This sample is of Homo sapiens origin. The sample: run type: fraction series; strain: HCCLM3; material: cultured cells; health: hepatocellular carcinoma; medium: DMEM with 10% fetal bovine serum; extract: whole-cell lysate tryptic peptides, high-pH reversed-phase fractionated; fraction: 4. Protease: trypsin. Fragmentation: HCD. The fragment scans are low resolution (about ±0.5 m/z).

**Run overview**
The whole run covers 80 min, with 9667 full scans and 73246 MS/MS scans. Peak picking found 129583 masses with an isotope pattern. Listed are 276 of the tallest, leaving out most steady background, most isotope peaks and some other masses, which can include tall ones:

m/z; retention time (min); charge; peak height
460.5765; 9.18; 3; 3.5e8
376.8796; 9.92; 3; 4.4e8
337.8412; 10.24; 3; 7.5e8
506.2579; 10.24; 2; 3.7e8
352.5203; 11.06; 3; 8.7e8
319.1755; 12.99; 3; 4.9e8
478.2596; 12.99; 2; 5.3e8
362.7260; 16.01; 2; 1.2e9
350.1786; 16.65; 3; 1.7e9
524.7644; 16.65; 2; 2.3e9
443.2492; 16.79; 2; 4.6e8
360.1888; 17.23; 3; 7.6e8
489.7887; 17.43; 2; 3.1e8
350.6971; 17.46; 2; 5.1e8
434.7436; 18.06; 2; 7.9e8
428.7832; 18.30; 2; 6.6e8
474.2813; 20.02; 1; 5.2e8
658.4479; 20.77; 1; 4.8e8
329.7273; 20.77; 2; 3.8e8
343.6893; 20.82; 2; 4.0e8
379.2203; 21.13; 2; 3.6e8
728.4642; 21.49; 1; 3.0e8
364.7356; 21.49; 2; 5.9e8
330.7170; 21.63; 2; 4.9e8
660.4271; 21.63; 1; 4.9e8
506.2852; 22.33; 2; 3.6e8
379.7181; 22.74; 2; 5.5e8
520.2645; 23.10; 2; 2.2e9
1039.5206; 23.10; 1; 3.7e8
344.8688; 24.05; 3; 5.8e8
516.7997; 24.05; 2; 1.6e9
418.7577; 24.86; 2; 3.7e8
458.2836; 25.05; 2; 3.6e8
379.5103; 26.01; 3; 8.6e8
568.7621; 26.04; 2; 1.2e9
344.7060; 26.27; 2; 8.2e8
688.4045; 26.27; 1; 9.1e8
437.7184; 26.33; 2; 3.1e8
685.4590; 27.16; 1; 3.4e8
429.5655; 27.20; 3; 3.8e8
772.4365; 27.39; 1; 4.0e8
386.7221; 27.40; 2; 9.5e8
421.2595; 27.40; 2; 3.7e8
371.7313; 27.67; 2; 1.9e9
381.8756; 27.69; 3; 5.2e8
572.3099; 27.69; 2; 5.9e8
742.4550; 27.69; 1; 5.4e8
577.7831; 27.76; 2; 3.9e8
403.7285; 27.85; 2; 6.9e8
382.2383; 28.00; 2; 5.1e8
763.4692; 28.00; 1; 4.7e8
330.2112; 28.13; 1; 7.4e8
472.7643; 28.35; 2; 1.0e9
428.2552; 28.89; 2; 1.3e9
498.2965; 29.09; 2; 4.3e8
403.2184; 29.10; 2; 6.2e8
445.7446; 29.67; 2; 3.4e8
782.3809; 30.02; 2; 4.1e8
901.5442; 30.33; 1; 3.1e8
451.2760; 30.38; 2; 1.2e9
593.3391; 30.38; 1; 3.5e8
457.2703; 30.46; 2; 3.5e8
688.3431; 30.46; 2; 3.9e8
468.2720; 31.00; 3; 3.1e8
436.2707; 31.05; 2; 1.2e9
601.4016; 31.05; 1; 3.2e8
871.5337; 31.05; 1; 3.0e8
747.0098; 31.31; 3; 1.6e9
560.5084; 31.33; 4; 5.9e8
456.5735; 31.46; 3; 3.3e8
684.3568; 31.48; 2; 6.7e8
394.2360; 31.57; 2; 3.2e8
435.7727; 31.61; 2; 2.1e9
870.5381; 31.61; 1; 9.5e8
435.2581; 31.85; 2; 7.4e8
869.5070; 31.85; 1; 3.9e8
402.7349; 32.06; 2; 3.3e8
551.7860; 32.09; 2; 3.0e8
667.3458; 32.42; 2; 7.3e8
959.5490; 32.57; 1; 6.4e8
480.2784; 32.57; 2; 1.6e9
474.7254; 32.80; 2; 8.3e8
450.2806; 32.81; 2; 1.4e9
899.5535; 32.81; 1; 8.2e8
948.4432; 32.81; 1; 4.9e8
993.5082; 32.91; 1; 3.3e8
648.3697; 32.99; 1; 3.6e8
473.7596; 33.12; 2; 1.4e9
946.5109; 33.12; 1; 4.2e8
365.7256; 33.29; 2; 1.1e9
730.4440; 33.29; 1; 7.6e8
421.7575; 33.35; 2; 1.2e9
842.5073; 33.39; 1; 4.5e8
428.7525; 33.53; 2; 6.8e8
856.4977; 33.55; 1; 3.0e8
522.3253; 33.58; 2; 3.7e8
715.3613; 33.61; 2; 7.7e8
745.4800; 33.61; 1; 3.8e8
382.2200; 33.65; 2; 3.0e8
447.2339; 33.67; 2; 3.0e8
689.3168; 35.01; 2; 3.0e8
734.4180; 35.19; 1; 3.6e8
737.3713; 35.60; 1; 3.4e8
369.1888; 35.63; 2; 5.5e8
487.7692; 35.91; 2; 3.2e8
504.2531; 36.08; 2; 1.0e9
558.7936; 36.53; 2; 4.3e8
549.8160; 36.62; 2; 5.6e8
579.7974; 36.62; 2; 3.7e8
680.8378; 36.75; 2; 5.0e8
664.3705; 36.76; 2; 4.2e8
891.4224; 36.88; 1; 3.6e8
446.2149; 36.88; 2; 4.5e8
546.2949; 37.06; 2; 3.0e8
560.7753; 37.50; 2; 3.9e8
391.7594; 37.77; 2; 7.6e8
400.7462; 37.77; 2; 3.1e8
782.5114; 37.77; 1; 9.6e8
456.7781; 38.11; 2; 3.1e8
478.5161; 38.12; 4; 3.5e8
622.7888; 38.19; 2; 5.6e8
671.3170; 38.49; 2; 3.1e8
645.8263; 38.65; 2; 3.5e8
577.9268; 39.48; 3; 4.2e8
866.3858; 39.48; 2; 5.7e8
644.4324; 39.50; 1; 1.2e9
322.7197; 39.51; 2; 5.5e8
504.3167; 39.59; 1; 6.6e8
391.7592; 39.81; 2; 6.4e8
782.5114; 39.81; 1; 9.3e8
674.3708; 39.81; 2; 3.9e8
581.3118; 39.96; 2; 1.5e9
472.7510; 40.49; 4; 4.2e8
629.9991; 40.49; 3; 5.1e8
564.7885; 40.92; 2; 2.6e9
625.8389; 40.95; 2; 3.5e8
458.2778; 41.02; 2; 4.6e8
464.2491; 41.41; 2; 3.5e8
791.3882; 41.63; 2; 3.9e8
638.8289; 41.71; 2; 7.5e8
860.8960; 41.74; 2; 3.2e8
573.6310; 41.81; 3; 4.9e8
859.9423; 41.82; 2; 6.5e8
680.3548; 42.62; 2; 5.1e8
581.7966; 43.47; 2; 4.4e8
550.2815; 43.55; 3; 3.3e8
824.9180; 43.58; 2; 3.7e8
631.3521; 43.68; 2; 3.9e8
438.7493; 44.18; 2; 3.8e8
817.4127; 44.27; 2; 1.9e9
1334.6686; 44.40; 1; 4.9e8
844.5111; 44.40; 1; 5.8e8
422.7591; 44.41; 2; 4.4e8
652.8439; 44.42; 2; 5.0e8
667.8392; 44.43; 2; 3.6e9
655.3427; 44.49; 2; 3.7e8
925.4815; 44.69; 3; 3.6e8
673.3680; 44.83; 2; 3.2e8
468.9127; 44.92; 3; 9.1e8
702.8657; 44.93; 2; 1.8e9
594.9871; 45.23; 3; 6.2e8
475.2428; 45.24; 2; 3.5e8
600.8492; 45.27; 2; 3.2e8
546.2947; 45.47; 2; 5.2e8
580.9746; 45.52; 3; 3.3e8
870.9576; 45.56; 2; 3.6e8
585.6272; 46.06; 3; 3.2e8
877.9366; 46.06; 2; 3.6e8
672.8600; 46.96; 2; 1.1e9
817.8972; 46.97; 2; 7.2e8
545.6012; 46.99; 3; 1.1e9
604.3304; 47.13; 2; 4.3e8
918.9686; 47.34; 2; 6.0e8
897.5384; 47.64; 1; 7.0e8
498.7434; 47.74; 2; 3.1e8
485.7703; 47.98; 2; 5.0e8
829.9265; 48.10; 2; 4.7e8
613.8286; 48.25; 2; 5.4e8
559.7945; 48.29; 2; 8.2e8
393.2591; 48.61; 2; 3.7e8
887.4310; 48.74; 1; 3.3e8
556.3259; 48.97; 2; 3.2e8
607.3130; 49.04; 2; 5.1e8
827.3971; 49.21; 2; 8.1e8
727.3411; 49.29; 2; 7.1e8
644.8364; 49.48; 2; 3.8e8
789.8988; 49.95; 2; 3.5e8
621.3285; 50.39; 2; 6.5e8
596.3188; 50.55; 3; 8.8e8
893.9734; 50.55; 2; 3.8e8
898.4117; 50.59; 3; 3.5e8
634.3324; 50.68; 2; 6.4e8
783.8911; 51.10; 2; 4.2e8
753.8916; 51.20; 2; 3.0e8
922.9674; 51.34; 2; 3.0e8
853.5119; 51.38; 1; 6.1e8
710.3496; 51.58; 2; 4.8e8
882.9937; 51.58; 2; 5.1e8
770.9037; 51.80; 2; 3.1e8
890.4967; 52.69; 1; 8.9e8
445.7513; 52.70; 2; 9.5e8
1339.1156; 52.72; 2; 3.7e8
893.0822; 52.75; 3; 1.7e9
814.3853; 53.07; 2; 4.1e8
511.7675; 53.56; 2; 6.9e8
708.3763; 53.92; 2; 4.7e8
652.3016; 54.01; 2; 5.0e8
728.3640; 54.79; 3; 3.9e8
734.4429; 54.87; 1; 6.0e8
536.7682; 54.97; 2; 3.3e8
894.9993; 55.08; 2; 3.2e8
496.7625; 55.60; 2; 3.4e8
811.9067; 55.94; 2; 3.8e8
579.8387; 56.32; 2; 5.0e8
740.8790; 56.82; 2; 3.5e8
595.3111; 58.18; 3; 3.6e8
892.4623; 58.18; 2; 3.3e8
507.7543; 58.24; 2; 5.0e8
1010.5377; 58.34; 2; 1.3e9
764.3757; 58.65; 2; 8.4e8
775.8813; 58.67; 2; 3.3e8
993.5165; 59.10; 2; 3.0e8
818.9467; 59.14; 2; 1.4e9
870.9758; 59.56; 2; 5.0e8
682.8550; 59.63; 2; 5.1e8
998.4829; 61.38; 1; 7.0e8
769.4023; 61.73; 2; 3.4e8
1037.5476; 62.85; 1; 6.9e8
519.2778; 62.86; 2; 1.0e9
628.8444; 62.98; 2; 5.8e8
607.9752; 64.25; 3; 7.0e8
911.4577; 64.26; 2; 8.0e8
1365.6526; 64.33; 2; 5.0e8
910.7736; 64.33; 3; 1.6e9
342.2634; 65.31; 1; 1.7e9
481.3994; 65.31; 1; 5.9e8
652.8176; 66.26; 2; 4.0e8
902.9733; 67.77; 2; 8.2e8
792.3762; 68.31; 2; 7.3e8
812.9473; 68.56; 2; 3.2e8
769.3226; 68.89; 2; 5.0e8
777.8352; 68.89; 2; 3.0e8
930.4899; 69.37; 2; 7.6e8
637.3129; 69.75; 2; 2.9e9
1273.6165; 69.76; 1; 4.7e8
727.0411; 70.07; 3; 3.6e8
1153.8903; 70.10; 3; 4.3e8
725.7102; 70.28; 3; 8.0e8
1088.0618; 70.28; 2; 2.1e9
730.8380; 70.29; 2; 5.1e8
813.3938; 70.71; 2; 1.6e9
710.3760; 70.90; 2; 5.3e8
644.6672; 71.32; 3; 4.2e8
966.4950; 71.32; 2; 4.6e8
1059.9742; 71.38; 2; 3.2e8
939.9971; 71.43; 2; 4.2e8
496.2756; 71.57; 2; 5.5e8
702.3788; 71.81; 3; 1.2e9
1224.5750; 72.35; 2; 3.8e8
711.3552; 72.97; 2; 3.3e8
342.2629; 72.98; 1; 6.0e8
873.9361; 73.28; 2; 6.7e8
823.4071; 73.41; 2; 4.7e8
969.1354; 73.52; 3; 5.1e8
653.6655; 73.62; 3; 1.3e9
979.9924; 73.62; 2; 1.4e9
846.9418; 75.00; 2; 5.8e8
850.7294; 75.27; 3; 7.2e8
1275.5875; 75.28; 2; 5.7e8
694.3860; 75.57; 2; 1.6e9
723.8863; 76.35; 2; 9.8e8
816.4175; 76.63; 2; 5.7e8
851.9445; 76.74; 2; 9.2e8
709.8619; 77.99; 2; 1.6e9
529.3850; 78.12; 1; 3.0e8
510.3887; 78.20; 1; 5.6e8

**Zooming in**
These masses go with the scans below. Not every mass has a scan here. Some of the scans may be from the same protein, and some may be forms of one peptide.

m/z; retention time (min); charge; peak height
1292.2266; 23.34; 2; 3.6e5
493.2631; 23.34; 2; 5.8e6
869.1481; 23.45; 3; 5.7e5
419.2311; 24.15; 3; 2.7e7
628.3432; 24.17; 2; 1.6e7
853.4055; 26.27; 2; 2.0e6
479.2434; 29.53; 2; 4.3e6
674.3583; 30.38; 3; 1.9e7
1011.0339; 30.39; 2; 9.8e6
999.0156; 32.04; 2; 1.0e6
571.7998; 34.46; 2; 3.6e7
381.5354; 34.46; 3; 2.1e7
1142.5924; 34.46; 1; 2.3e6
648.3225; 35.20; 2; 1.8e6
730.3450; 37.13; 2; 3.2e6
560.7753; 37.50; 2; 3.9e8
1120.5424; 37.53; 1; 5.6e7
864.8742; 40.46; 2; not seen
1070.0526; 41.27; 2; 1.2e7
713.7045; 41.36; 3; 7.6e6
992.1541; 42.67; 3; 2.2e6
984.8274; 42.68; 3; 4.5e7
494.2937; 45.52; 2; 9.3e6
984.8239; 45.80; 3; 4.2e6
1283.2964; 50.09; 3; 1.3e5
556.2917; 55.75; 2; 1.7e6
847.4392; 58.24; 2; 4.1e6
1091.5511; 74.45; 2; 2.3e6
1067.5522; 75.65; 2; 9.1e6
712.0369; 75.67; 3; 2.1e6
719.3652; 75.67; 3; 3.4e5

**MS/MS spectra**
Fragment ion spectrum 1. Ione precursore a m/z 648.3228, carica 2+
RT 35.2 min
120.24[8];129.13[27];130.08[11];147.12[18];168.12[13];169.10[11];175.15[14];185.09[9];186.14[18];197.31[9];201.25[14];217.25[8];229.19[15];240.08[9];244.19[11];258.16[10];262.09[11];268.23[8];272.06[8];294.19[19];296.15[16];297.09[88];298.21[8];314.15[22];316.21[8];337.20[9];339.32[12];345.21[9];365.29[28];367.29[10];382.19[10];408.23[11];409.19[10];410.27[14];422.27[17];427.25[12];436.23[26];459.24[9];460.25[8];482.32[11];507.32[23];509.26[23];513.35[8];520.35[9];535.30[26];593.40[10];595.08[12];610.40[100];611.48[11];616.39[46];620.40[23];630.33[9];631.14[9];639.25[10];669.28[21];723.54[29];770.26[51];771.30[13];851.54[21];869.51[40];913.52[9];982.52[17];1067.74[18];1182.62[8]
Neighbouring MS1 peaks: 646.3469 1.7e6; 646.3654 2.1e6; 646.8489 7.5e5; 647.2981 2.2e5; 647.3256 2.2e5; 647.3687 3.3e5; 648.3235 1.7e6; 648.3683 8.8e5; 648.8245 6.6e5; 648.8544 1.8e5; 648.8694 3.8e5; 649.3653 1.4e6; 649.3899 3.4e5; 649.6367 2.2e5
Fragment matches: 147.12 y1 +K | 294.19 y2 +F | 365.29 y3 +A | 422.27 y4 +G | 669.28 y6 +C(cam)S | 770.26 y7 +T | 869.51 y8 +V | 982.52 y9 +L | 186.14 b2 +QG | 314.15 b3 +Q | 427.25 b4 +L | 129.13 y1-H2O | 168.12 b2-H2O | 296.15 b3-H2O | 297.09 b3-NH3 | 410.27 b4-NH3 | 610.40 b6-NH3 | 913.52 b9-H2O | 509.26 y5 or b5-NH3 | 639.25 prec-H2O++ | 120.24 immonium F | 611.48 b6-NH3 isotope | 771.30 y7 isotope
Best candidate: QGQLVTC(cam)SGAFK (near certain)
Source protein: DNA damage-binding protein 1 (DDB1, Q16531)

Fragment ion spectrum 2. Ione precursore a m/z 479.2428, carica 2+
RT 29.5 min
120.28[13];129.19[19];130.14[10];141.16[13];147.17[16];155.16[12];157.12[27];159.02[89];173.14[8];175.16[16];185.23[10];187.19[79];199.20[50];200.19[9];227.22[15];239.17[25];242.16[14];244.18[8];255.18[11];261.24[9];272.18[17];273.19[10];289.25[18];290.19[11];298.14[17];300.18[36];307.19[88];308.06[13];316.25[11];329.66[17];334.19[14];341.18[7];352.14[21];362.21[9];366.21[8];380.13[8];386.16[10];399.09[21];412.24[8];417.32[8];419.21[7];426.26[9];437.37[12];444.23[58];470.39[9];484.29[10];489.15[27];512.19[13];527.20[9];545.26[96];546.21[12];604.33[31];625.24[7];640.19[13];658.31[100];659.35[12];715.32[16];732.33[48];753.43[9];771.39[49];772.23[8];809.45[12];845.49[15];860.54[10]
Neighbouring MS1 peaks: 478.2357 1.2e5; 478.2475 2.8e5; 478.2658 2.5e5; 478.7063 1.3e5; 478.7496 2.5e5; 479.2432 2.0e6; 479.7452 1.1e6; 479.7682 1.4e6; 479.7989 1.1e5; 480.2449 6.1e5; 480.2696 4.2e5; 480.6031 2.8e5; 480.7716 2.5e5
Fragment matches: 147.17 y1 +K | 307.19 y2 +C(cam) | 444.23 y3 +H | 545.26 y4 +T | 658.31 y5 +L | 329.66 y5++ | 771.39 y6 +L | 187.19 b2 +DA | 300.18 b3 +L | 426.26 y3-H2O | 753.43 y6-H2O | 159.02 a2 | 272.18 a3 | 470.39 prec-H2O++ | 546.21 y4 isotope | 659.35 y5 isotope | 772.23 y6 isotope
Best candidate: DALLTHC(cam)K (near certain)
Source protein: Ribosomal L1 domain-containing protein 1 (RSL1D1, O76021)

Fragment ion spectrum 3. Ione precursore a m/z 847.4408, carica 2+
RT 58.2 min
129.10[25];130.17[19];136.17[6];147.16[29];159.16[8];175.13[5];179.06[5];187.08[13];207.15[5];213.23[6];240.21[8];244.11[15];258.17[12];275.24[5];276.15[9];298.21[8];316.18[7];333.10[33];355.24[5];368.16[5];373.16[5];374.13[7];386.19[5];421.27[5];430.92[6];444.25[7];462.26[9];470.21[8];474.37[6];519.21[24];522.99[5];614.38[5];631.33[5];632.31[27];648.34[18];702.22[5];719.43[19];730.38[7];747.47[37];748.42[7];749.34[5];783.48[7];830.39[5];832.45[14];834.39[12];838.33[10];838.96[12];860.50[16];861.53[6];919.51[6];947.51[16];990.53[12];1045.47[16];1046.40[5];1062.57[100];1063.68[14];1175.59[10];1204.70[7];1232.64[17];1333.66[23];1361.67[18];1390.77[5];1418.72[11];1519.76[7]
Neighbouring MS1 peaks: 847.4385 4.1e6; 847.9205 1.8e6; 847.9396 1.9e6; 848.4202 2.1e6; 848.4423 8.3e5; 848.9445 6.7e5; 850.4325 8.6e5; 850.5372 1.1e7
Fragment matches: 147.16 y1 +K | 276.15 y2 +E | 333.10 y3 +G | 462.26 y4 +E | 519.21 y5 +G | 632.31 y6 +L | 374.13 y7++ +D | 834.39 y8 +S | 421.27 b3 +RYT | 648.34 b5 +LN | 860.50 b7 +VL | 1062.57 b9 +SD | 1175.59 b10 +L | 1232.64 b11 +G | 1361.67 b12 +E | 1418.72 b13 +G | 258.17 y2-H2O | 316.18 y3-NH3 | 444.25 y4-H2O | 614.38 y6-H2O | 631.33 b5-NH3 | 1045.47 b9-NH3 | 719.43 a6 | 919.51 a8 | 1204.70 a11 | 1333.66 a12 | 1390.77 a13 | 129.10 a1 or y1-H2O | 747.47 b6 or y7 | 947.51 y9 or b8 | 838.33 prec-H2O++ | 136.17 immonium Y | 861.53 b7 isotope | 1046.40 b9-NH3 isotope | 1063.68 b9 isotope
Best candidate: RYTLNVLSDLGEGEK (near certain)
Source protein: Plastin-1 (PLS1, Q14651)

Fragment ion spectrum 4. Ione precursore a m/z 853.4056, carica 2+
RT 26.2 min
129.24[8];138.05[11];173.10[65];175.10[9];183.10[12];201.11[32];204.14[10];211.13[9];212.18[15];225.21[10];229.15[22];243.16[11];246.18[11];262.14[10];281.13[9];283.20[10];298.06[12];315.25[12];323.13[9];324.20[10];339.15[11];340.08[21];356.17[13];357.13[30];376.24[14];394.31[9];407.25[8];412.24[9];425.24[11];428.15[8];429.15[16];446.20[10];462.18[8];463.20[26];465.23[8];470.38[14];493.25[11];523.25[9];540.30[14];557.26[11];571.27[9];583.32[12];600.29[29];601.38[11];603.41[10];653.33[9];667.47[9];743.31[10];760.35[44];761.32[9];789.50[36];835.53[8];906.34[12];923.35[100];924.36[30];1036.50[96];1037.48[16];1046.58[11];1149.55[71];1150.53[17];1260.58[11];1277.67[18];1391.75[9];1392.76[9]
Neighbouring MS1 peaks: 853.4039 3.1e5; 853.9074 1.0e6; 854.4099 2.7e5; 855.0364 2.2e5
Fragment matches: 175.10 y1 +R | 262.14 y2 +S | 376.24 y3 +N | 463.20 y4 +S | 600.29 y5 +H | 760.35 y6 +C(cam) | 923.35 y7 +Y | 462.18 y7++ | 1036.50 y8 +I | 1149.55 y9 +L | 1277.67 y10 +Q | 1391.75 y11 +N | 201.11 b2 +TV | 315.25 b3 +N | 429.15 b4 +N | 557.26 b5 +Q | 446.20 y4-NH3 | 583.32 y5-NH3 | 743.31 y6-NH3 | 906.34 y7-NH3 | 1260.58 y10-NH3 | 183.10 b2-H2O | 298.06 b3-NH3 | 412.24 b4-NH3 | 540.30 b5-NH3 | 653.33 b6-NH3 | 173.10 a2 | 601.38 y5 isotope | 761.32 y6 isotope | 924.36 y7 isotope | 1037.48 y8 isotope | 1150.53 y9 isotope | 1392.76 y11 isotope
Best candidate: TVNNQLIYC(cam)HSNSR (near certain)
Source protein: Calpain-5 (CAPN5, O15484)

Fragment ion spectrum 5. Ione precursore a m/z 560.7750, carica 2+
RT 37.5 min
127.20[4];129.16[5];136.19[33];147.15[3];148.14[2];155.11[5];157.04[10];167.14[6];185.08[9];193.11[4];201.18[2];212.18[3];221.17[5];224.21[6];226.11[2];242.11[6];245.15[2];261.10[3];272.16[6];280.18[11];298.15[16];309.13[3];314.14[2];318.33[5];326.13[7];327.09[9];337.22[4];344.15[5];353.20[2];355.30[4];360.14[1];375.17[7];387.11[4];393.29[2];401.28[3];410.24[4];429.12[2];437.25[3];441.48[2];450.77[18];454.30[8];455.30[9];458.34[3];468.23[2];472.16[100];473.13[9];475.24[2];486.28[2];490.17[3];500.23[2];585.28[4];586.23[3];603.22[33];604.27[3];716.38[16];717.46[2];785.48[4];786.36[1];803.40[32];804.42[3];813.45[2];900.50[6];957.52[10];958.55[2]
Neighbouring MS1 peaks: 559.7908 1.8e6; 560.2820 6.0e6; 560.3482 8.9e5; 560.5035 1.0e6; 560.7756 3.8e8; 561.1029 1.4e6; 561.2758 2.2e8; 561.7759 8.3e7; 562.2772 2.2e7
Fragment matches: 147.15 y1 +K | 261.10 y2 +N | 375.17 y4 +GG | 472.16 y5 +P | 603.22 y6 +M | 716.38 y7 +L | 803.40 y8 +S | 900.50 y9 +P | 450.77 y9++ | 957.52 y10 +G | 221.17 b2 +YG | 129.16 y1-H2O | 455.30 y5-NH3 | 585.28 y6-H2O | 387.11 b4-H2O | 500.23 b5-H2O | 193.11 a2 | 473.13 y5 isotope | 604.27 y6 isotope | 717.46 y7 isotope | 804.42 y8 isotope | 958.55 y10 isotope
Best candidate: YGPSLMPGGNK (near certain)
Source protein: 6-phosphogluconate dehydrogenase, decarboxylating (PGD, P52209)

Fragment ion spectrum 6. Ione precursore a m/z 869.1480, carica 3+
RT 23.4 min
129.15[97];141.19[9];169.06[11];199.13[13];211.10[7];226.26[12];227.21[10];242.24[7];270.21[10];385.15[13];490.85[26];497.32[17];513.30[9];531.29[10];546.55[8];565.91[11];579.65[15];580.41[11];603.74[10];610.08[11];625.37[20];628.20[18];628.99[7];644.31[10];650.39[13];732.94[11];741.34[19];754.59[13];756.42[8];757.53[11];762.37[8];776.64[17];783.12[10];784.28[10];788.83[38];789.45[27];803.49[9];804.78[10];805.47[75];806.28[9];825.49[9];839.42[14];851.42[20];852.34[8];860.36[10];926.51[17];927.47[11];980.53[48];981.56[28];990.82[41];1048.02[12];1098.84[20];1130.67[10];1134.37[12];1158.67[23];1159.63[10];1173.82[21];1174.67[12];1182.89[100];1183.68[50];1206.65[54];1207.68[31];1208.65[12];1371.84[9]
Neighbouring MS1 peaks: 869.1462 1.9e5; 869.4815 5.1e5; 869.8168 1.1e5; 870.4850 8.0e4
Fragment matches: 497.32 y4 | 625.37 y5 +K | 980.53 y8 +PEE | 490.85 y8++ | 1206.65 y10 +PE | 1048.02 y18++ | 1098.84 y19++ +T | 732.94 y19+++ | 1134.37 y20++ +A | 1182.89 y21++ +P | 788.83 y21+++ | 242.24 b2 +LK | 644.31 b12++ | 1158.67 b21-H2O++ | 754.59 y6 or b7 | 756.42 y13-H2O++ or y20+++ | 926.51 y16++ or b17++ | 990.82 y17++ or b18++ | 981.56 y8 isotope | 1207.68 y10 isotope
Best candidate: LKPATDKDGKPLLPEPEEKPKPR plus a sodium ion in place of a proton (+21.982 Da), site not determined (very likely)
Source protein: Calpastatin (CAST, P20810)

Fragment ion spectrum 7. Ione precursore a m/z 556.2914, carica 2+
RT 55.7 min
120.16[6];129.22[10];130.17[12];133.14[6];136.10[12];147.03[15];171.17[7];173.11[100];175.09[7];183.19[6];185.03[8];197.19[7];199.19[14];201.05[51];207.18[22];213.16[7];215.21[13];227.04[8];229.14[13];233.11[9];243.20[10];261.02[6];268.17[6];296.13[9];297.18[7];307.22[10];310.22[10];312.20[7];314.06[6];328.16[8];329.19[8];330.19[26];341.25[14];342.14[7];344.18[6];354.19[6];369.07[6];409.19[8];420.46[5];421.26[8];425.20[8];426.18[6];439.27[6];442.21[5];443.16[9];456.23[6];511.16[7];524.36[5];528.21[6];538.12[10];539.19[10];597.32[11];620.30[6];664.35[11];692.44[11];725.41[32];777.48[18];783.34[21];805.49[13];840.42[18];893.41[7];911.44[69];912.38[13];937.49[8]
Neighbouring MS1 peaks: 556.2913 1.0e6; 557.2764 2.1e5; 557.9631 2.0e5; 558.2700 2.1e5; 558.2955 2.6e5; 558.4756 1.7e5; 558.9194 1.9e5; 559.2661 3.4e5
Fragment matches: 147.03 y1 +K | 307.22 y2 +C(cam) | 840.42 y7 | 911.44 y8 +A | 456.23 y8++ | 201.05 b2 +SL | 409.19 b4 +AD(na) | 692.44 b7 +GIL | 805.49 b8 +L | 129.22 y1-H2O | 130.17 y1-NH3 | 893.41 y8-H2O | 183.19 b2-H2O | 173.11 a2 | 777.48 a8 | 937.49 a9 | 912.38 y8 isotope
Best candidate: SLADGILLC(cam)K + a sodium ion in place of a proton (+21.982 Da) (site open) (very likely)
Source protein: Plastin-1 (PLS1, Q14651)

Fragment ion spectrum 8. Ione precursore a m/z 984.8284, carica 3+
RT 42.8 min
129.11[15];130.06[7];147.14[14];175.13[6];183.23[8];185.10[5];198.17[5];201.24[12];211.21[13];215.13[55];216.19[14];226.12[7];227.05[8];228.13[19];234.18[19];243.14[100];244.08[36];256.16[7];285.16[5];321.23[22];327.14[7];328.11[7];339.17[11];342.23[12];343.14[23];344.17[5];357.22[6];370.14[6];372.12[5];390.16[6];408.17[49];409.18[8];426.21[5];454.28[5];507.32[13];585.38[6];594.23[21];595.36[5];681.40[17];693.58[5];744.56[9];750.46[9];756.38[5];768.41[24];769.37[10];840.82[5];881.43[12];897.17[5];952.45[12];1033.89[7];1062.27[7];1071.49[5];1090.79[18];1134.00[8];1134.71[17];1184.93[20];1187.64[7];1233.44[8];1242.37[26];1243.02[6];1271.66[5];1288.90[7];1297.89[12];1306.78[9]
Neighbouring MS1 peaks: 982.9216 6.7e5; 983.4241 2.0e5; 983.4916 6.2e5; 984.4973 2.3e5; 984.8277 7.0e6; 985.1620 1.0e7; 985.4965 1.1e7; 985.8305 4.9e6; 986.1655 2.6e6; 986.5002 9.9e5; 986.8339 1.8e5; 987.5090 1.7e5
Fragment matches: 147.14 y1 +K | 234.18 y2 +S | 321.23 y3 +S | 408.17 y4 +S | 507.32 y5 +V | 594.23 y6 +S | 681.40 y7 +S | 768.41 y8 +S | 881.43 y9 +L | 952.45 y10 +A | 897.17 y18++ | 1062.27 y22++ | 1090.79 y23++ +G | 1134.00 y24++ +S | 1184.93 y25++ +T | 1242.37 y26++ +D | 243.14 b2 +IE | 342.23 b3 +V | 585.38 b5 +QD | 129.11 y1-H2O | 390.16 y4-H2O | 1071.49 b11-H2O | 215.13 a2 | 750.46 y8-H2O or y24-H2O+++ | 409.18 y4 isotope | 595.36 y6 isotope | 769.37 y8 isotope
Best candidate: IEVQDTSGGTTALRPSASTQALSSSVSSSK (near certain)
Source protein: DNA damage-binding protein 1 (DDB1, Q16531)

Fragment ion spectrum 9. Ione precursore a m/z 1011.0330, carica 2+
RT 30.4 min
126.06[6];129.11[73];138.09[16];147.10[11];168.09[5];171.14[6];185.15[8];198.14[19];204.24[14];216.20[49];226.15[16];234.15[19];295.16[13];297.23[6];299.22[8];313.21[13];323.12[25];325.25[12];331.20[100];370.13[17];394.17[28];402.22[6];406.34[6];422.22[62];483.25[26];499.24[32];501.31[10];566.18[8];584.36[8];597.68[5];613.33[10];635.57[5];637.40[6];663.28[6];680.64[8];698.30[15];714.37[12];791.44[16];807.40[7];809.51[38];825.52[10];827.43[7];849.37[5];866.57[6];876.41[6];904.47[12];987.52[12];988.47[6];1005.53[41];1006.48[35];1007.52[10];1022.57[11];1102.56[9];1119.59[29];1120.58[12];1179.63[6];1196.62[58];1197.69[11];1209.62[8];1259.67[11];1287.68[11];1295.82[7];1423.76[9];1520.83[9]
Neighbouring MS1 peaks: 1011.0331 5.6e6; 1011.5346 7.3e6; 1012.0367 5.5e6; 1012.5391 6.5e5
Fragment matches: 147.10 y1 +K | 234.15 y2 +S | 331.20 y3 +P | 402.22 y4 +A | 499.24 y5 +P | 613.33 y6 +N | 714.37 y7 +T | 827.43 y8 +L | 1196.62 y12 | 1295.82 y13 +V | 1423.76 y15 +GA | 1520.83 y16 +P | 809.51 y17++ +P | 501.31 b5 | 825.52 b9 | 129.11 y1-H2O | 313.21 y3-H2O | 1179.63 y12-NH3 | 171.14 b2-H2O | 483.25 b5-H2O | 637.40 b7-H2O | 807.40 b9-H2O | 904.47 b10-H2O | 698.30 a8 | 1197.69 y12 isotope
Best candidate: TSSKPPGAVPSNALTNPAPSK (near certain)
Source protein: Mitochondrial antiviral-signaling protein (MAVS, Q7Z434)

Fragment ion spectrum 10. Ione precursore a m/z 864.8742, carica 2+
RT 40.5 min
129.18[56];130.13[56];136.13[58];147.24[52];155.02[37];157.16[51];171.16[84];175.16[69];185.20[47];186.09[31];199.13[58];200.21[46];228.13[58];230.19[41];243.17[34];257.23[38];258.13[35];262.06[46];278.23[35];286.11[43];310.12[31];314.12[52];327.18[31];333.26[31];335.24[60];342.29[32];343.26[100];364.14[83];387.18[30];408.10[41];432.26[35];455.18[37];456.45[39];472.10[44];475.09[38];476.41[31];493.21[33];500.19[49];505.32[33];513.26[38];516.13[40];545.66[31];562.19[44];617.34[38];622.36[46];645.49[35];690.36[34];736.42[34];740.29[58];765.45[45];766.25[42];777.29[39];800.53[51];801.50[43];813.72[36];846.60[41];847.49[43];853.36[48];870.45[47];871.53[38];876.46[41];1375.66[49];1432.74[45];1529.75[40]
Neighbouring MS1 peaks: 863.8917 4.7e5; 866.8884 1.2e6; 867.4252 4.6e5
Fragment matches: 147.24 y1 +K | 364.14 y3 +GC(cam) | 493.21 y4 +E | 740.29 y6 +SC(cam) | 853.36 y7 +L | 500.19 b5 | 777.29 b7 +YN | 876.46 b8 +V | 136.13 immonium Y
Best candidate: ASGFHYNVLSC(cam)EGC(cam)K (near certain)
Source protein: Oxysterols receptor LXR-alpha (NR1H3, Q13133) (or a close relative)

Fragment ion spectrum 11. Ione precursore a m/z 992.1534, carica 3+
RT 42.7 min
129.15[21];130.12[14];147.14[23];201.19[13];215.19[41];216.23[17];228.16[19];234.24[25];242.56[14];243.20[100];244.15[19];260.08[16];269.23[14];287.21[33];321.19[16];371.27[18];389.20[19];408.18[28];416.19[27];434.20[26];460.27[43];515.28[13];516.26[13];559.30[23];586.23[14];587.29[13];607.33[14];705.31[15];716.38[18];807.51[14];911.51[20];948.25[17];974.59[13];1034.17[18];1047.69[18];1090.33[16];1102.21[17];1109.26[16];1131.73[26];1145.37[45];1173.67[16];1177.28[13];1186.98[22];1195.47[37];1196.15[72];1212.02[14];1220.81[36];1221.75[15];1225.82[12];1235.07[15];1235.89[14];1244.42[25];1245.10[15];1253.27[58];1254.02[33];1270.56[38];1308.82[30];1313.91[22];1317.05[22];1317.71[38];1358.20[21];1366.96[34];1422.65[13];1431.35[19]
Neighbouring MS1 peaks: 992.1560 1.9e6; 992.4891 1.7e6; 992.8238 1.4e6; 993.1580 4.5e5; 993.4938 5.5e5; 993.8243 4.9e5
Fragment matches: 147.14 y1 +K | 234.24 y2 +S | 321.19 y3 +S | 408.18 y4 +S | 1253.27 y26++ | 1317.05 y27++ +Q | 1366.96 y28++ +V | 1431.35 y29++ +E | 243.20 b2 +IE | 607.33 b5 +VQD(na) | 948.25 b19++ | 1047.69 b21++ +QA | 1235.07 b25++ | 129.15 y1-H2O | 1225.82 b25-H2O++ | 215.19 a2
Best candidate: IEVQDTSGGTTALRPSASTQALSSSVSSSK with a sodium ion in place of a proton (+21.982 Da) (unlocalised) (toss-up)
Source protein: DNA damage-binding protein 1 (DDB1, Q16531), if the peptide is right

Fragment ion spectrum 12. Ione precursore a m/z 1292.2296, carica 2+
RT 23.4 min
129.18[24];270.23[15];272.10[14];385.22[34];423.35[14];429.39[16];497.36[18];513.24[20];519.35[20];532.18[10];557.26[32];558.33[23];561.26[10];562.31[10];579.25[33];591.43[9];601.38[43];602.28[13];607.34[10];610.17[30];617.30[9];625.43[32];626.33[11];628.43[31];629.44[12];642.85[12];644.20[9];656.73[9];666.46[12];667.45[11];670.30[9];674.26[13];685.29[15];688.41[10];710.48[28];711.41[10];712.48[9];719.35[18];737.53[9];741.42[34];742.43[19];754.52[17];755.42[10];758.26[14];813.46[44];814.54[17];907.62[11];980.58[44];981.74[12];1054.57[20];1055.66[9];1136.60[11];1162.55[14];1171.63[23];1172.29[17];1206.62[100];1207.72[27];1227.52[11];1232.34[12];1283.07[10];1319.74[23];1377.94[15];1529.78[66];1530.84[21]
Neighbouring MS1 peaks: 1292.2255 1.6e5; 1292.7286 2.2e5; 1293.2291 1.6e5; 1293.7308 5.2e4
Relative to scan 6, the neutral mass is about 21.98 Da lighter. The peaks in common include scan 6's y4, y5, y8 and y10. Shifted by that mass, divided by the ion's charge: scan 6's y21++ to 1171.63.
Fragment matches: 272.10 y2 +PR | 497.36 y4 +PK | 625.43 y5 +K | 980.58 y8 +PEE | 1206.62 y10 +PE | 1319.74 y11 +L | 1529.78 y13 +PL | 1171.63 y21++ | 626.33 b6 | 1054.57 b10 | 1377.94 b13 +PLL | 607.34 y5-H2O | 737.53 y6-NH3 or b7-NH3 | 754.52 y6 or b7 | 1283.07 prec-H2O++ | 981.74 y8 isotope | 1055.66 b10 isotope | 1207.72 y10 isotope | 1530.84 y13 isotope
Best candidate: LKPATDKDGKPLLPEPEEKPKPR (near certain)
Source protein: Calpastatin (CAST, P20810)

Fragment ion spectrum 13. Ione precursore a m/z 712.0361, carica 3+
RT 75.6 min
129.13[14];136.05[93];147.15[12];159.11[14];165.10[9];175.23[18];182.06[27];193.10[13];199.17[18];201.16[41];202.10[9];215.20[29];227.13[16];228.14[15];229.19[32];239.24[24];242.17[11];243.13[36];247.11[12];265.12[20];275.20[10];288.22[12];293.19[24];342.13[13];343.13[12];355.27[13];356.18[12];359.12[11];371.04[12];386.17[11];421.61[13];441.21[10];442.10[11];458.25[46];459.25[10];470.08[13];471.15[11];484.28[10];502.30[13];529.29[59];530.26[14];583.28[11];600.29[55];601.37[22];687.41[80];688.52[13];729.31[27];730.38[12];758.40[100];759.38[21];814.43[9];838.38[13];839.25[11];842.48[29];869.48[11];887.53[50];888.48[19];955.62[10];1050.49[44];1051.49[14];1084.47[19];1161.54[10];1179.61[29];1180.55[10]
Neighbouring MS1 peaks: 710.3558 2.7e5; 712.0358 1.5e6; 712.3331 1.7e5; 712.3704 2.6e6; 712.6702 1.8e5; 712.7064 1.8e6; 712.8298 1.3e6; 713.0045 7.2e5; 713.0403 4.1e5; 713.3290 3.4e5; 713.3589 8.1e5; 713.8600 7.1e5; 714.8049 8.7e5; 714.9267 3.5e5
Fragment matches: 175.23 y1 +R | 288.22 y2 +I | 201.16 y3++ +L | 458.25 y4 +G | 529.29 y5 +A | 265.12 y5++ | 600.29 y6 +A | 687.41 y7 +S | 758.40 y8 +A | 887.53 y9 +E | 1050.49 y10 +Y | 1179.61 y11 +E | 243.13 b2 +LE | 502.30 b5 +GSD | 729.31 b7 +VQ | 842.48 b8 +L | 955.62 b9 +L | 1084.47 b10 +E | 869.48 y9-H2O | 1161.54 y11-H2O | 484.28 b5-H2O | 215.20 a2 | 814.43 a8 | 583.28 b6-H2O or y6-NH3 | 136.05 immonium Y | 459.25 y4 isotope | 530.26 y5 isotope | 601.37 y6 isotope | 688.52 y7 isotope | 730.38 b7 isotope | 759.38 y8 isotope | 888.48 y9 isotope | 1051.49 y10 isotope | 1180.55 y11 isotope
Best candidate: LEGSDVQLLEYEASAAGLIR (near certain)
Source protein: Dipeptidyl peptidase 3 (DPP3, Q9NY33)

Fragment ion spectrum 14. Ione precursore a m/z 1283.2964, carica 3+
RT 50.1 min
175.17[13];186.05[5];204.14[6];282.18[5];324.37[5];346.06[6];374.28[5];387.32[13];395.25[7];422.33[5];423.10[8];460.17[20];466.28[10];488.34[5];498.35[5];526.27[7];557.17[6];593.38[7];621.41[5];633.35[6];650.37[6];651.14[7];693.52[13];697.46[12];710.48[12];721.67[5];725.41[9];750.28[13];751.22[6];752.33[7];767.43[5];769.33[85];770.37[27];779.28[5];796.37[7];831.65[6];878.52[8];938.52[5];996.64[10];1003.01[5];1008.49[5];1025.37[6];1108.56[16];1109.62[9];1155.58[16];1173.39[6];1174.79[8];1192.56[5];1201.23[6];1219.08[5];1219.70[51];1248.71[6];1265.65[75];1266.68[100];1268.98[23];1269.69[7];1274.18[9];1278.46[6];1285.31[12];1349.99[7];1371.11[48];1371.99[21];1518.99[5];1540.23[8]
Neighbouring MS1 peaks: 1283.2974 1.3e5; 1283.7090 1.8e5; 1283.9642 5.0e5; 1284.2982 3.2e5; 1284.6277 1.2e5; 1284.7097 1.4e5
Fragment matches: 175.17 y1 +R | 422.33 y3 +SC(cam) | 796.37 y6 +PYN | 996.64 y8 +SI | 1371.11 y26++ | 1540.23 y29++ +PLE | 460.17 b4 | 557.17 b5 +P | 769.33 b7 +PD | 1108.56 b10 +PLE | 779.28 y6-NH3 | 752.33 b7-NH3 | 770.37 b7 isotope | 1109.62 b10 isotope
Best candidate: TSDRPPDPLEPPSLPAERPGPPTPAAAHSIPYNSC(cam)R (very likely)
Source protein: Mitochondrial antiviral-signaling protein (MAVS, Q7Z434)

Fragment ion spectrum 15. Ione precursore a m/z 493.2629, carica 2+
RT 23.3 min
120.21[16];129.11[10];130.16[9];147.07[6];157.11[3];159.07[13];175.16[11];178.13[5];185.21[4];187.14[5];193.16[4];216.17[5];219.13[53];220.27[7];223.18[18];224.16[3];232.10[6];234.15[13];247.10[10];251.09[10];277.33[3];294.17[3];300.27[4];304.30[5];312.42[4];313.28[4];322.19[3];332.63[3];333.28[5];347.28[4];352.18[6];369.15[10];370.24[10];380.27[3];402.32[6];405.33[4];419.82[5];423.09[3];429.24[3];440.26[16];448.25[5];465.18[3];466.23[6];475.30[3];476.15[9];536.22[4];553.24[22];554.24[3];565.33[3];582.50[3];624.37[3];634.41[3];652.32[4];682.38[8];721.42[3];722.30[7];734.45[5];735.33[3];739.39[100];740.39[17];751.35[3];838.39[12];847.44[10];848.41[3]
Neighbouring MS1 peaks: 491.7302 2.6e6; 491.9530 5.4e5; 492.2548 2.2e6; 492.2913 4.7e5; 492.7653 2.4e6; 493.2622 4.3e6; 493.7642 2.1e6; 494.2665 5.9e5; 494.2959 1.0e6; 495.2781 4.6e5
Fragment matches: 175.16 y1 +R | 232.10 y2 +G | 369.15 y3 +H | 440.26 y4 +A | 553.24 y5 +L | 682.38 y6 +E | 739.39 y7 +G | 370.24 y7++ | 838.39 y8 +V | 247.10 b2 +FV | 157.11 y1-H2O | 352.18 y3-NH3 | 536.22 y5-NH3 | 721.42 y7-H2O | 722.30 y7-NH3 | 219.13 a2 | 554.24 y5 isotope | 740.39 y7 isotope
Best candidate: FVGELAHGR (near certain)
Source protein: Endoplasmic reticulum mannosyl-oligosaccharide 1,2-alpha-mannosidase (MAN1B1, Q9UKM7)

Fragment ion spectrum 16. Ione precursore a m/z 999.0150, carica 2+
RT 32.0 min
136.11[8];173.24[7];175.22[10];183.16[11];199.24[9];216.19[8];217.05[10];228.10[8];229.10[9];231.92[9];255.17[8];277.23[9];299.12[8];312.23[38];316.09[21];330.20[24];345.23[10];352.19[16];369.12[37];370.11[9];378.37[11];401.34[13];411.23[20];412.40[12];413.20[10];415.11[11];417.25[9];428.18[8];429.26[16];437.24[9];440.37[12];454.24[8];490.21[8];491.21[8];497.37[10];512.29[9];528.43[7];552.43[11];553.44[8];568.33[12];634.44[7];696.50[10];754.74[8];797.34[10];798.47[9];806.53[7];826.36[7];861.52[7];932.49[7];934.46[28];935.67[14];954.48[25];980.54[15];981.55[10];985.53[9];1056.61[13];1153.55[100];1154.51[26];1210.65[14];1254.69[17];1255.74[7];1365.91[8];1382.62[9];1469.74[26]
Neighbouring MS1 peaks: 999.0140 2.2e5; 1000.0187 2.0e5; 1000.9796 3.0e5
Fragment matches: 175.22 y1 +R | 369.12 y3 +PP | 440.37 y4 +A | 497.37 y5 +G | 568.33 y6 +A | 696.50 y7 +Q | 797.34 y8 +T | 985.53 y10 +ST | 1056.61 y11 +A | 1153.55 y12 +P | 1254.69 y13 +T | 1382.62 y14 +Q | 1469.74 y15 +S | 330.20 b3 +ISE | 429.26 b4 +V | 528.43 b5 +V | 255.17 y2-NH3 | 352.19 y3-NH3 | 183.16 b2-H2O | 312.23 b3-H2O | 411.23 b4-H2O | 826.36 b8-H2O | 173.24 a2 | 401.34 a4 | 370.11 y3 isotope | 1154.51 y12 isotope | 1255.74 y13 isotope
Best candidate: ISEVVSQTPASTTQAGAPPR (near certain)
Source protein: Calpastatin (CAST, P20810)

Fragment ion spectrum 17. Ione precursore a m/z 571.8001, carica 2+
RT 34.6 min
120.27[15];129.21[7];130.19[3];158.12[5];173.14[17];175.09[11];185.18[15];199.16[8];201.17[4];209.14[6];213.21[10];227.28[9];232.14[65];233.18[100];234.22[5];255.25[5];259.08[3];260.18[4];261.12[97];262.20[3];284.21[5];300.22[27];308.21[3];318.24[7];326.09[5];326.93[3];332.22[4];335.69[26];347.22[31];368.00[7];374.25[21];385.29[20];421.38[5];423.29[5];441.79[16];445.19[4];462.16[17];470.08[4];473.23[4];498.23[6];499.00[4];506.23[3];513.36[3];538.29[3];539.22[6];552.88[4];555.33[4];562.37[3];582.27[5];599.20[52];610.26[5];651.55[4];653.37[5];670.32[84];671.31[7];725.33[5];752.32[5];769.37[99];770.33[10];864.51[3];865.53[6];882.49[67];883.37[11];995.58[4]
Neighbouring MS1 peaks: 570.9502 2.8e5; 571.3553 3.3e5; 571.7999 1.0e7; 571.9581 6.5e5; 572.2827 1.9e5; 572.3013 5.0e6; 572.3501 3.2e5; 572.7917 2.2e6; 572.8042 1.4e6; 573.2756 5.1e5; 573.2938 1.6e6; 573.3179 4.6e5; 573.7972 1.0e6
Fragment matches: 175.09 y1 +R | 232.14 y2 +G | 347.22 y3 +D | 462.16 y4 +D | 599.20 y5 +H | 300.22 y5++ | 670.32 y6 +A | 335.69 y6++ | 769.37 y7 +V | 385.29 y7++ | 882.49 y8 +I | 441.79 y8++ | 995.58 y9 +L | 498.23 y9++ | 261.12 b2 +FL | 374.25 b3 +I | 473.23 b4 +V | 158.12 y1-NH3 | 582.27 y5-NH3 | 752.32 y7-NH3 | 864.51 y8-H2O | 233.18 a2 | 671.31 y6 isotope | 770.33 y7 isotope | 883.37 y8 isotope
Best candidate: FLIVAHDDGR (near certain)
Source protein: Fascin (FSCN1, Q16658)

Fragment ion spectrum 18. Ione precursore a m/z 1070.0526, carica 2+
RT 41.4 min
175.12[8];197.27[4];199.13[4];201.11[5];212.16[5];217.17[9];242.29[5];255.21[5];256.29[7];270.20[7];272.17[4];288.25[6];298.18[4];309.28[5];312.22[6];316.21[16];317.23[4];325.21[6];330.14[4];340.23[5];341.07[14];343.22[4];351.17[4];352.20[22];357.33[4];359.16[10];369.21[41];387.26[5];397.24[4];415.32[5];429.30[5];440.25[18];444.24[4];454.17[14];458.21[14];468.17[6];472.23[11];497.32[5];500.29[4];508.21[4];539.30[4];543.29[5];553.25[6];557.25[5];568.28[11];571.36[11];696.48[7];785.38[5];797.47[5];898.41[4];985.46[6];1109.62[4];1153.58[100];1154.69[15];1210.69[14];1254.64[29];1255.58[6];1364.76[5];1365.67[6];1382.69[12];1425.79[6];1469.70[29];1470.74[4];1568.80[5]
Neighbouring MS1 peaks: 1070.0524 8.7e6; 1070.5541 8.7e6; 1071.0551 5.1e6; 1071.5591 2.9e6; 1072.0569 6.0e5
Against scan 16, the neutral mass is about 142.08 Da heavier. Shared peaks include that scan's y6, y7, y8, y10, y12, y13, y14 and y15. Shifted by that mass: that scan's b3 to 472.23 (b5 here), b4 to 571.36 (b6 here).
Fragment matches: 175.12 y1 +R | 272.17 y2 +P | 369.21 y3 +P | 440.25 y4 +A | 497.32 y5 +G | 568.28 y6 +A | 696.48 y7 +Q | 797.47 y8 +T | 898.41 y9 +T | 985.46 y10 +S | 1153.58 y12 +PA | 1254.64 y13 +T | 1382.69 y14 +Q | 1469.70 y15 +S | 1568.80 y16 +V | 256.29 b3 +AAI | 343.22 b4 +S | 472.23 b5 +E | 571.36 b6 +V | 255.21 y2-NH3 | 351.17 y3-H2O | 352.20 y3-NH3 | 1364.76 y14-H2O | 1365.67 y14-NH3 | 325.21 b4-H2O | 454.17 b5-H2O | 553.25 b6-H2O | 1425.79 b15-H2O | 444.24 a5 | 543.29 a6 | 1154.69 y12 isotope | 1255.58 y13 isotope | 1470.74 y15 isotope
Best candidate: AAISEVVSQTPASTTQAGAPPR (near certain)
Source protein: Calpastatin (CAST, P20810)

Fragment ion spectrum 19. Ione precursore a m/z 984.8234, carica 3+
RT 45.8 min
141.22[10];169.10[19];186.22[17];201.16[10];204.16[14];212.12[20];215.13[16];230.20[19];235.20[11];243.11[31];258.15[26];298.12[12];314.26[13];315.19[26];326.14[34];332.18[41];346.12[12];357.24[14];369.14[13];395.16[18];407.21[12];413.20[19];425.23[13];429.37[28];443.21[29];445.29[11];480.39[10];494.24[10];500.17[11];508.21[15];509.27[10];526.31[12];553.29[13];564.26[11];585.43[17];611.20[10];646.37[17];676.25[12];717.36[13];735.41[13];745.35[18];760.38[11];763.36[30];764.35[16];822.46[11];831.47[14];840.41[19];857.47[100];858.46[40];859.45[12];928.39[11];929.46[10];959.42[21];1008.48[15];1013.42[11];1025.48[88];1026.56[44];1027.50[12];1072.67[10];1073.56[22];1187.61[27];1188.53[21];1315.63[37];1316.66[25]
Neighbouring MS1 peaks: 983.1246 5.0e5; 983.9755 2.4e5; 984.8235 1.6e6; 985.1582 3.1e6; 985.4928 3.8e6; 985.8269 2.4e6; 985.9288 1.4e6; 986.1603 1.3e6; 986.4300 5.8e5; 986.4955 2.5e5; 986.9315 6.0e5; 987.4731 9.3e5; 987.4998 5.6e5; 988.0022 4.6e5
Fragment matches: 204.16 y2 +GK | 332.18 y3 +Q | 445.29 y4 +I | 646.37 y6 +NS | 760.38 y7 +N | 857.47 y8 +P | 429.37 y8++ | 928.39 y9 +A | 1025.48 y10 +P | 243.11 b2 +LE | 357.24 b3 +N | 763.36 b7 | 959.42 b9 +PV | 480.39 b9++ | 1072.67 b10 +L | 1187.61 b11 +D | 1315.63 b12 +Q | 315.19 y3-NH3 | 840.41 y8-NH3 | 1008.48 y10-NH3 | 508.21 b5-NH3 | 745.35 b7-H2O | 215.13 a2 | 764.35 b7 isotope | 858.46 y8 isotope | 1026.56 y10 isotope | 1188.53 b11 isotope | 1316.66 b12 isotope
Best candidate: LENPATHPVLDQPC(cam)GQGLPAPNNSIQGK (near certain)
Source protein: Protein Shroom1 (SHROOM1, Q2M3G4)

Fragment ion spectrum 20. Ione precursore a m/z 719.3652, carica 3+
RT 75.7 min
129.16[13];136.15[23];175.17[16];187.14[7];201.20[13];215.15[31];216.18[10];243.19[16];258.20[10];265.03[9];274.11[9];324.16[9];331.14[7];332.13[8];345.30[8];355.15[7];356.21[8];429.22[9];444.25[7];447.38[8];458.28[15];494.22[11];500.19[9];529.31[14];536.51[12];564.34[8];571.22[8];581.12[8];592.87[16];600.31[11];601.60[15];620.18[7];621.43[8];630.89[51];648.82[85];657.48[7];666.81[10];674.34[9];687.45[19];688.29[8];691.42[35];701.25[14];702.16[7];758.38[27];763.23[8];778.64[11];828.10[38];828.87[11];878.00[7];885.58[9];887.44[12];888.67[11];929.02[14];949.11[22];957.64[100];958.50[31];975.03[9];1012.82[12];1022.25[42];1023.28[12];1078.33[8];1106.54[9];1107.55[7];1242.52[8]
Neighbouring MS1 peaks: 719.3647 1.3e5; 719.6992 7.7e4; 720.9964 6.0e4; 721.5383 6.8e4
Compared with scan 13, the neutral mass is about 21.99 Da heavier. The peaks in common include scan 13's y1, y3++, y4, y5, y6, y7, y8 and y9. Moved by the same mass: that scan's b10 to 1106.54.
Fragment matches: 175.17 y1 +R | 201.20 y3++ +LI | 458.28 y4 +G | 529.31 y5 +A | 600.31 y6 +A | 687.45 y7 +S | 758.38 y8 +A | 887.44 y9 +E | 444.25 y9++ | 601.60 y11++ +E(na)Y | 778.64 y14++ +QLL | 828.10 y15++ +V | 885.58 y16++ +D | 929.02 y17++ +S | 957.64 y18++ +G | 1022.25 y19++ +E | 243.19 b2 +LE | 1106.54 b10 | 648.82 y12-H2O++ | 215.15 a2 | 136.15 immonium Y | 688.29 y7 isotope | 1107.55 b10 isotope
Best candidate: LEGSDVQLLEYEASAAGLIR + a sodium ion in place of a proton (+21.982 Da) (site open) (very likely)
Source protein: Dipeptidyl peptidase 3 (DPP3, Q9NY33)

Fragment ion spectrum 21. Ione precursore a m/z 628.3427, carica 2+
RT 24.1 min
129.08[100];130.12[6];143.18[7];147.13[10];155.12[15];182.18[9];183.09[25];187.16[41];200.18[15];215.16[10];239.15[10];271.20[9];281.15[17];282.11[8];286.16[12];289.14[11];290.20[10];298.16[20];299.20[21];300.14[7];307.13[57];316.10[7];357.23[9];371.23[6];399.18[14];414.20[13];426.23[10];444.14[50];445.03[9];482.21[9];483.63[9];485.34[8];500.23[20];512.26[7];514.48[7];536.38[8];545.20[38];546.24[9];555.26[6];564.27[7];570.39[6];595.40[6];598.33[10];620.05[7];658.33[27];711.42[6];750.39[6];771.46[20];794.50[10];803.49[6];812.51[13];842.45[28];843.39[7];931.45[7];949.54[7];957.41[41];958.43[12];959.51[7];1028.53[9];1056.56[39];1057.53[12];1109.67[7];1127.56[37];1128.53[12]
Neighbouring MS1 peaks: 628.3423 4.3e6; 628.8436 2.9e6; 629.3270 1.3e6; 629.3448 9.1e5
Relative to scan 2, the neutral mass is about 298.20 Da heavier. The peaks in common include scan 2's y1, y2, y3, y4, y5 and y6. Shifted by that mass: scan 2's b2 to 485.34 (b5 here), b3 to 598.33 (b6 here).
Fragment matches: 147.13 y1 +K | 307.13 y2 +C(cam) | 444.14 y3 +H | 545.20 y4 +T | 658.33 y5 +L | 771.46 y6 +L | 842.45 y7 +A | 957.41 y8 +D | 1056.56 y9 +V | 1127.56 y10 +A | 564.27 y10++ | 200.18 b2 +KA | 299.20 b3 +V | 414.20 b4 +D | 485.34 b5 +A | 598.33 b6 +L | 711.42 b7 +L | 812.51 b8 +T | 949.54 b9 +H | 129.08 y1-H2O | 289.14 y2-H2O | 426.23 y3-H2O | 182.18 b2-H2O | 183.09 b2-NH3 | 281.15 b3-H2O | 794.50 b8-H2O | 931.45 b9-H2O | 271.20 a3 | 570.39 a6 | 445.03 y3 isotope | 546.24 y4 isotope | 843.39 y7 isotope | 958.43 y8 isotope | 1057.53 y9 isotope | 1128.53 y10 isotope
Best candidate: KAVDALLTHC(cam)K (near certain)
Source protein: Ribosomal L1 domain-containing protein 1 (RSL1D1, O76021)

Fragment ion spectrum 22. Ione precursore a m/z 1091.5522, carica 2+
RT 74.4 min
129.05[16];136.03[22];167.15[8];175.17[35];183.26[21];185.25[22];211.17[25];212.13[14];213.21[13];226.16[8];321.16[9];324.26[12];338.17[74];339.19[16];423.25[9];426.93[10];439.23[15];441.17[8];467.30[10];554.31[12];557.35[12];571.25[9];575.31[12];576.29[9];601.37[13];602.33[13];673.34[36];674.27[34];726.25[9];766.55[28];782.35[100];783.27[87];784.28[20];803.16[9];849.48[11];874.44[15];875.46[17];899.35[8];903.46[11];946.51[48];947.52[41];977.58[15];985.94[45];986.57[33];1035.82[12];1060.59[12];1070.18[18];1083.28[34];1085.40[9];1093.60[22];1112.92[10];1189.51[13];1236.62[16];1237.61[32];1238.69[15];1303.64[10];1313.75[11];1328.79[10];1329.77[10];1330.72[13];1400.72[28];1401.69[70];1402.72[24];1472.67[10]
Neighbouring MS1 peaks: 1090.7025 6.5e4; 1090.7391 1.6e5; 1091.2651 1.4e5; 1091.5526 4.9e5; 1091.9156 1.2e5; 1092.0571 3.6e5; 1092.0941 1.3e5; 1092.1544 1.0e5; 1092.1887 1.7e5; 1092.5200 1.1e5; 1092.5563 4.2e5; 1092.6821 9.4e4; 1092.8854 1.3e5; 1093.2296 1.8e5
Fragment matches: 175.17 y1 +R | 338.17 y2 +Y | 467.30 y3 +E | 554.31 y4 +S | 782.35 y7 +GGN | 1236.62 y11 | 985.94 y18++ | 423.25 b4 | 673.34 b6 +LD(na) | 946.51 b9 +TGD | 1400.72 b13 | 321.16 y2-NH3 | 185.25 a2 | 136.03 immonium Y
Best candidate: LVPLLDTGDIIIDGGNSEYR and a sodium ion in place of a proton (+21.982 Da), position not fixed by the fragments (toss-up)
Source protein: 6-phosphogluconate dehydrogenase, decarboxylating (PGD, P52209), if the peptide is right

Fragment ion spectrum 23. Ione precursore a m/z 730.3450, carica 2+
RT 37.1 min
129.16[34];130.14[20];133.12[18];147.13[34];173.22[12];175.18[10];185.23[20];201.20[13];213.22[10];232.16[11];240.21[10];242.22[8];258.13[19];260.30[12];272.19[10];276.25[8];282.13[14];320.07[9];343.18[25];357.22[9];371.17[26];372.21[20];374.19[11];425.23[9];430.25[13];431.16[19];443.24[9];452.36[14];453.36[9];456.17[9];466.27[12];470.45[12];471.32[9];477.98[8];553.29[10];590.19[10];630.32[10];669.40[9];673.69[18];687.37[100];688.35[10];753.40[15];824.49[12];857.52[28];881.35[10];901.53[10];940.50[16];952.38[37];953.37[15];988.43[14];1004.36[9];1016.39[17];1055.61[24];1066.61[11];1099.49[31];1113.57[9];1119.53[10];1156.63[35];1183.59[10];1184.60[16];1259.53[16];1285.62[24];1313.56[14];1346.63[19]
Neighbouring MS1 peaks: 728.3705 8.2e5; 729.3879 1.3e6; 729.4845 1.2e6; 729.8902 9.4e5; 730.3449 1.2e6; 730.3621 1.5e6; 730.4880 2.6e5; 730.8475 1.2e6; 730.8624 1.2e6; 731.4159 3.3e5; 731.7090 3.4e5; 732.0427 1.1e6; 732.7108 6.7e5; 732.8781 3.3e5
Fragment matches: none made
Best candidate: no reliable match

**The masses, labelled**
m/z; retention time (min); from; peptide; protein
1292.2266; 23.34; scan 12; LKPATDKDGKPLLPEPEEKPKPR; CAST
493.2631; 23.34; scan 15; FVGELAHGR; MAN1B1
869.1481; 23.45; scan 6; LKPATDKDGKPLLPEPEEKPKPR plus a sodium ion in place of a proton (+21.982 Da), site not determined; CAST
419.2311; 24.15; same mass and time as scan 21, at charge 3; KAVDALLTHC(cam)K; RSL1D1
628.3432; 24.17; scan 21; KAVDALLTHC(cam)K; RSL1D1
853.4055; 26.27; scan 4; TVNNQLIYC(cam)HSNSR; CAPN5
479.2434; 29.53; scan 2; DALLTHC(cam)K; RSL1D1
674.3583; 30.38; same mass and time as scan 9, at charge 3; TSSKPPGAVPSNALTNPAPSK; MAVS
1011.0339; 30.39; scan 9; TSSKPPGAVPSNALTNPAPSK; MAVS
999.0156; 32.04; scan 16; ISEVVSQTPASTTQAGAPPR; CAST
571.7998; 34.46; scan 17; FLIVAHDDGR; FSCN1
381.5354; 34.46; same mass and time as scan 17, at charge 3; FLIVAHDDGR; FSCN1
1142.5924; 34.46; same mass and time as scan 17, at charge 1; FLIVAHDDGR; FSCN1
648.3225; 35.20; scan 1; QGQLVTC(cam)SGAFK; DDB1
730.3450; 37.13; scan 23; unlabelled; -
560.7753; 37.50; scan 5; YGPSLMPGGNK; PGD
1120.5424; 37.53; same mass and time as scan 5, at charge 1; YGPSLMPGGNK; PGD
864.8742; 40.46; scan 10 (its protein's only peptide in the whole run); ASGFHYNVLSC(cam)EGC(cam)K; NR1H3 (or a close relative) (rests on one peptide)
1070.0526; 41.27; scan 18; AAISEVVSQTPASTTQAGAPPR; CAST
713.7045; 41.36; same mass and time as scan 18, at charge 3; AAISEVVSQTPASTTQAGAPPR; CAST
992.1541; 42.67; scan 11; IEVQDTSGGTTALRPSASTQALSSSVSSSK plus a sodium ion in place of a proton (+21.982 Da), site not determined (only a guess); DDB1, if the peptide is right
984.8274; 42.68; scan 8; IEVQDTSGGTTALRPSASTQALSSSVSSSK; DDB1
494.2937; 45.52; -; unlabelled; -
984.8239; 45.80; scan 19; LENPATHPVLDQPC(cam)GQGLPAPNNSIQGK; SHROOM1
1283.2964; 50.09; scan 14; TSDRPPDPLEPPSLPAERPGPPTPAAAHSIPYNSC(cam)R; MAVS
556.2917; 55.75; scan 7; SLADGILLC(cam)K plus a sodium ion in place of a proton (+21.982 Da), site not determined; PLS1
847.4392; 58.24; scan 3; RYTLNVLSDLGEGEK; PLS1
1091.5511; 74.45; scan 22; LVPLLDTGDIIIDGGNSEYR with a sodium ion in place of a proton (+21.982 Da) (unlocalised) (only a guess); PGD, if the peptide is right
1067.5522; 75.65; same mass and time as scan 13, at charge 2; LEGSDVQLLEYEASAAGLIR; DPP3
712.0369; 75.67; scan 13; LEGSDVQLLEYEASAAGLIR; DPP3
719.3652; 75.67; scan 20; LEGSDVQLLEYEASAAGLIR plus a sodium ion in place of a proton (+21.982 Da), site not determined; DPP3

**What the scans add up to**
- Scans 1 and 8: 2 peptides of DNA damage-binding protein 1 (DDB1, Q16531). These scans cover residues 372-383 and 740-769 of its 1140 residues. Scan 11 may belong here too.
- Scans 2 and 21: 2 peptides of Ribosomal L1 domain-containing protein 1 (RSL1D1, O76021). These scans cover residues 38-48 of its 490 residues.
- Scans 3 and 7: 2 peptides of Plastin-1 (PLS1, Q14651). These scans cover residues 158-167 and 502-516 of its 629 residues.
- Scans 6, 12, 16 and 18: 3 peptides of Calpastatin (CAST, P20810). These scans cover residues 341-363 and 537-558 of its 708 residues.
- Scans 9 and 14: 2 peptides of Mitochondrial antiviral-signaling protein (MAVS, Q7Z434). These scans cover residues 99-134 and 328-348 of its 540 residues.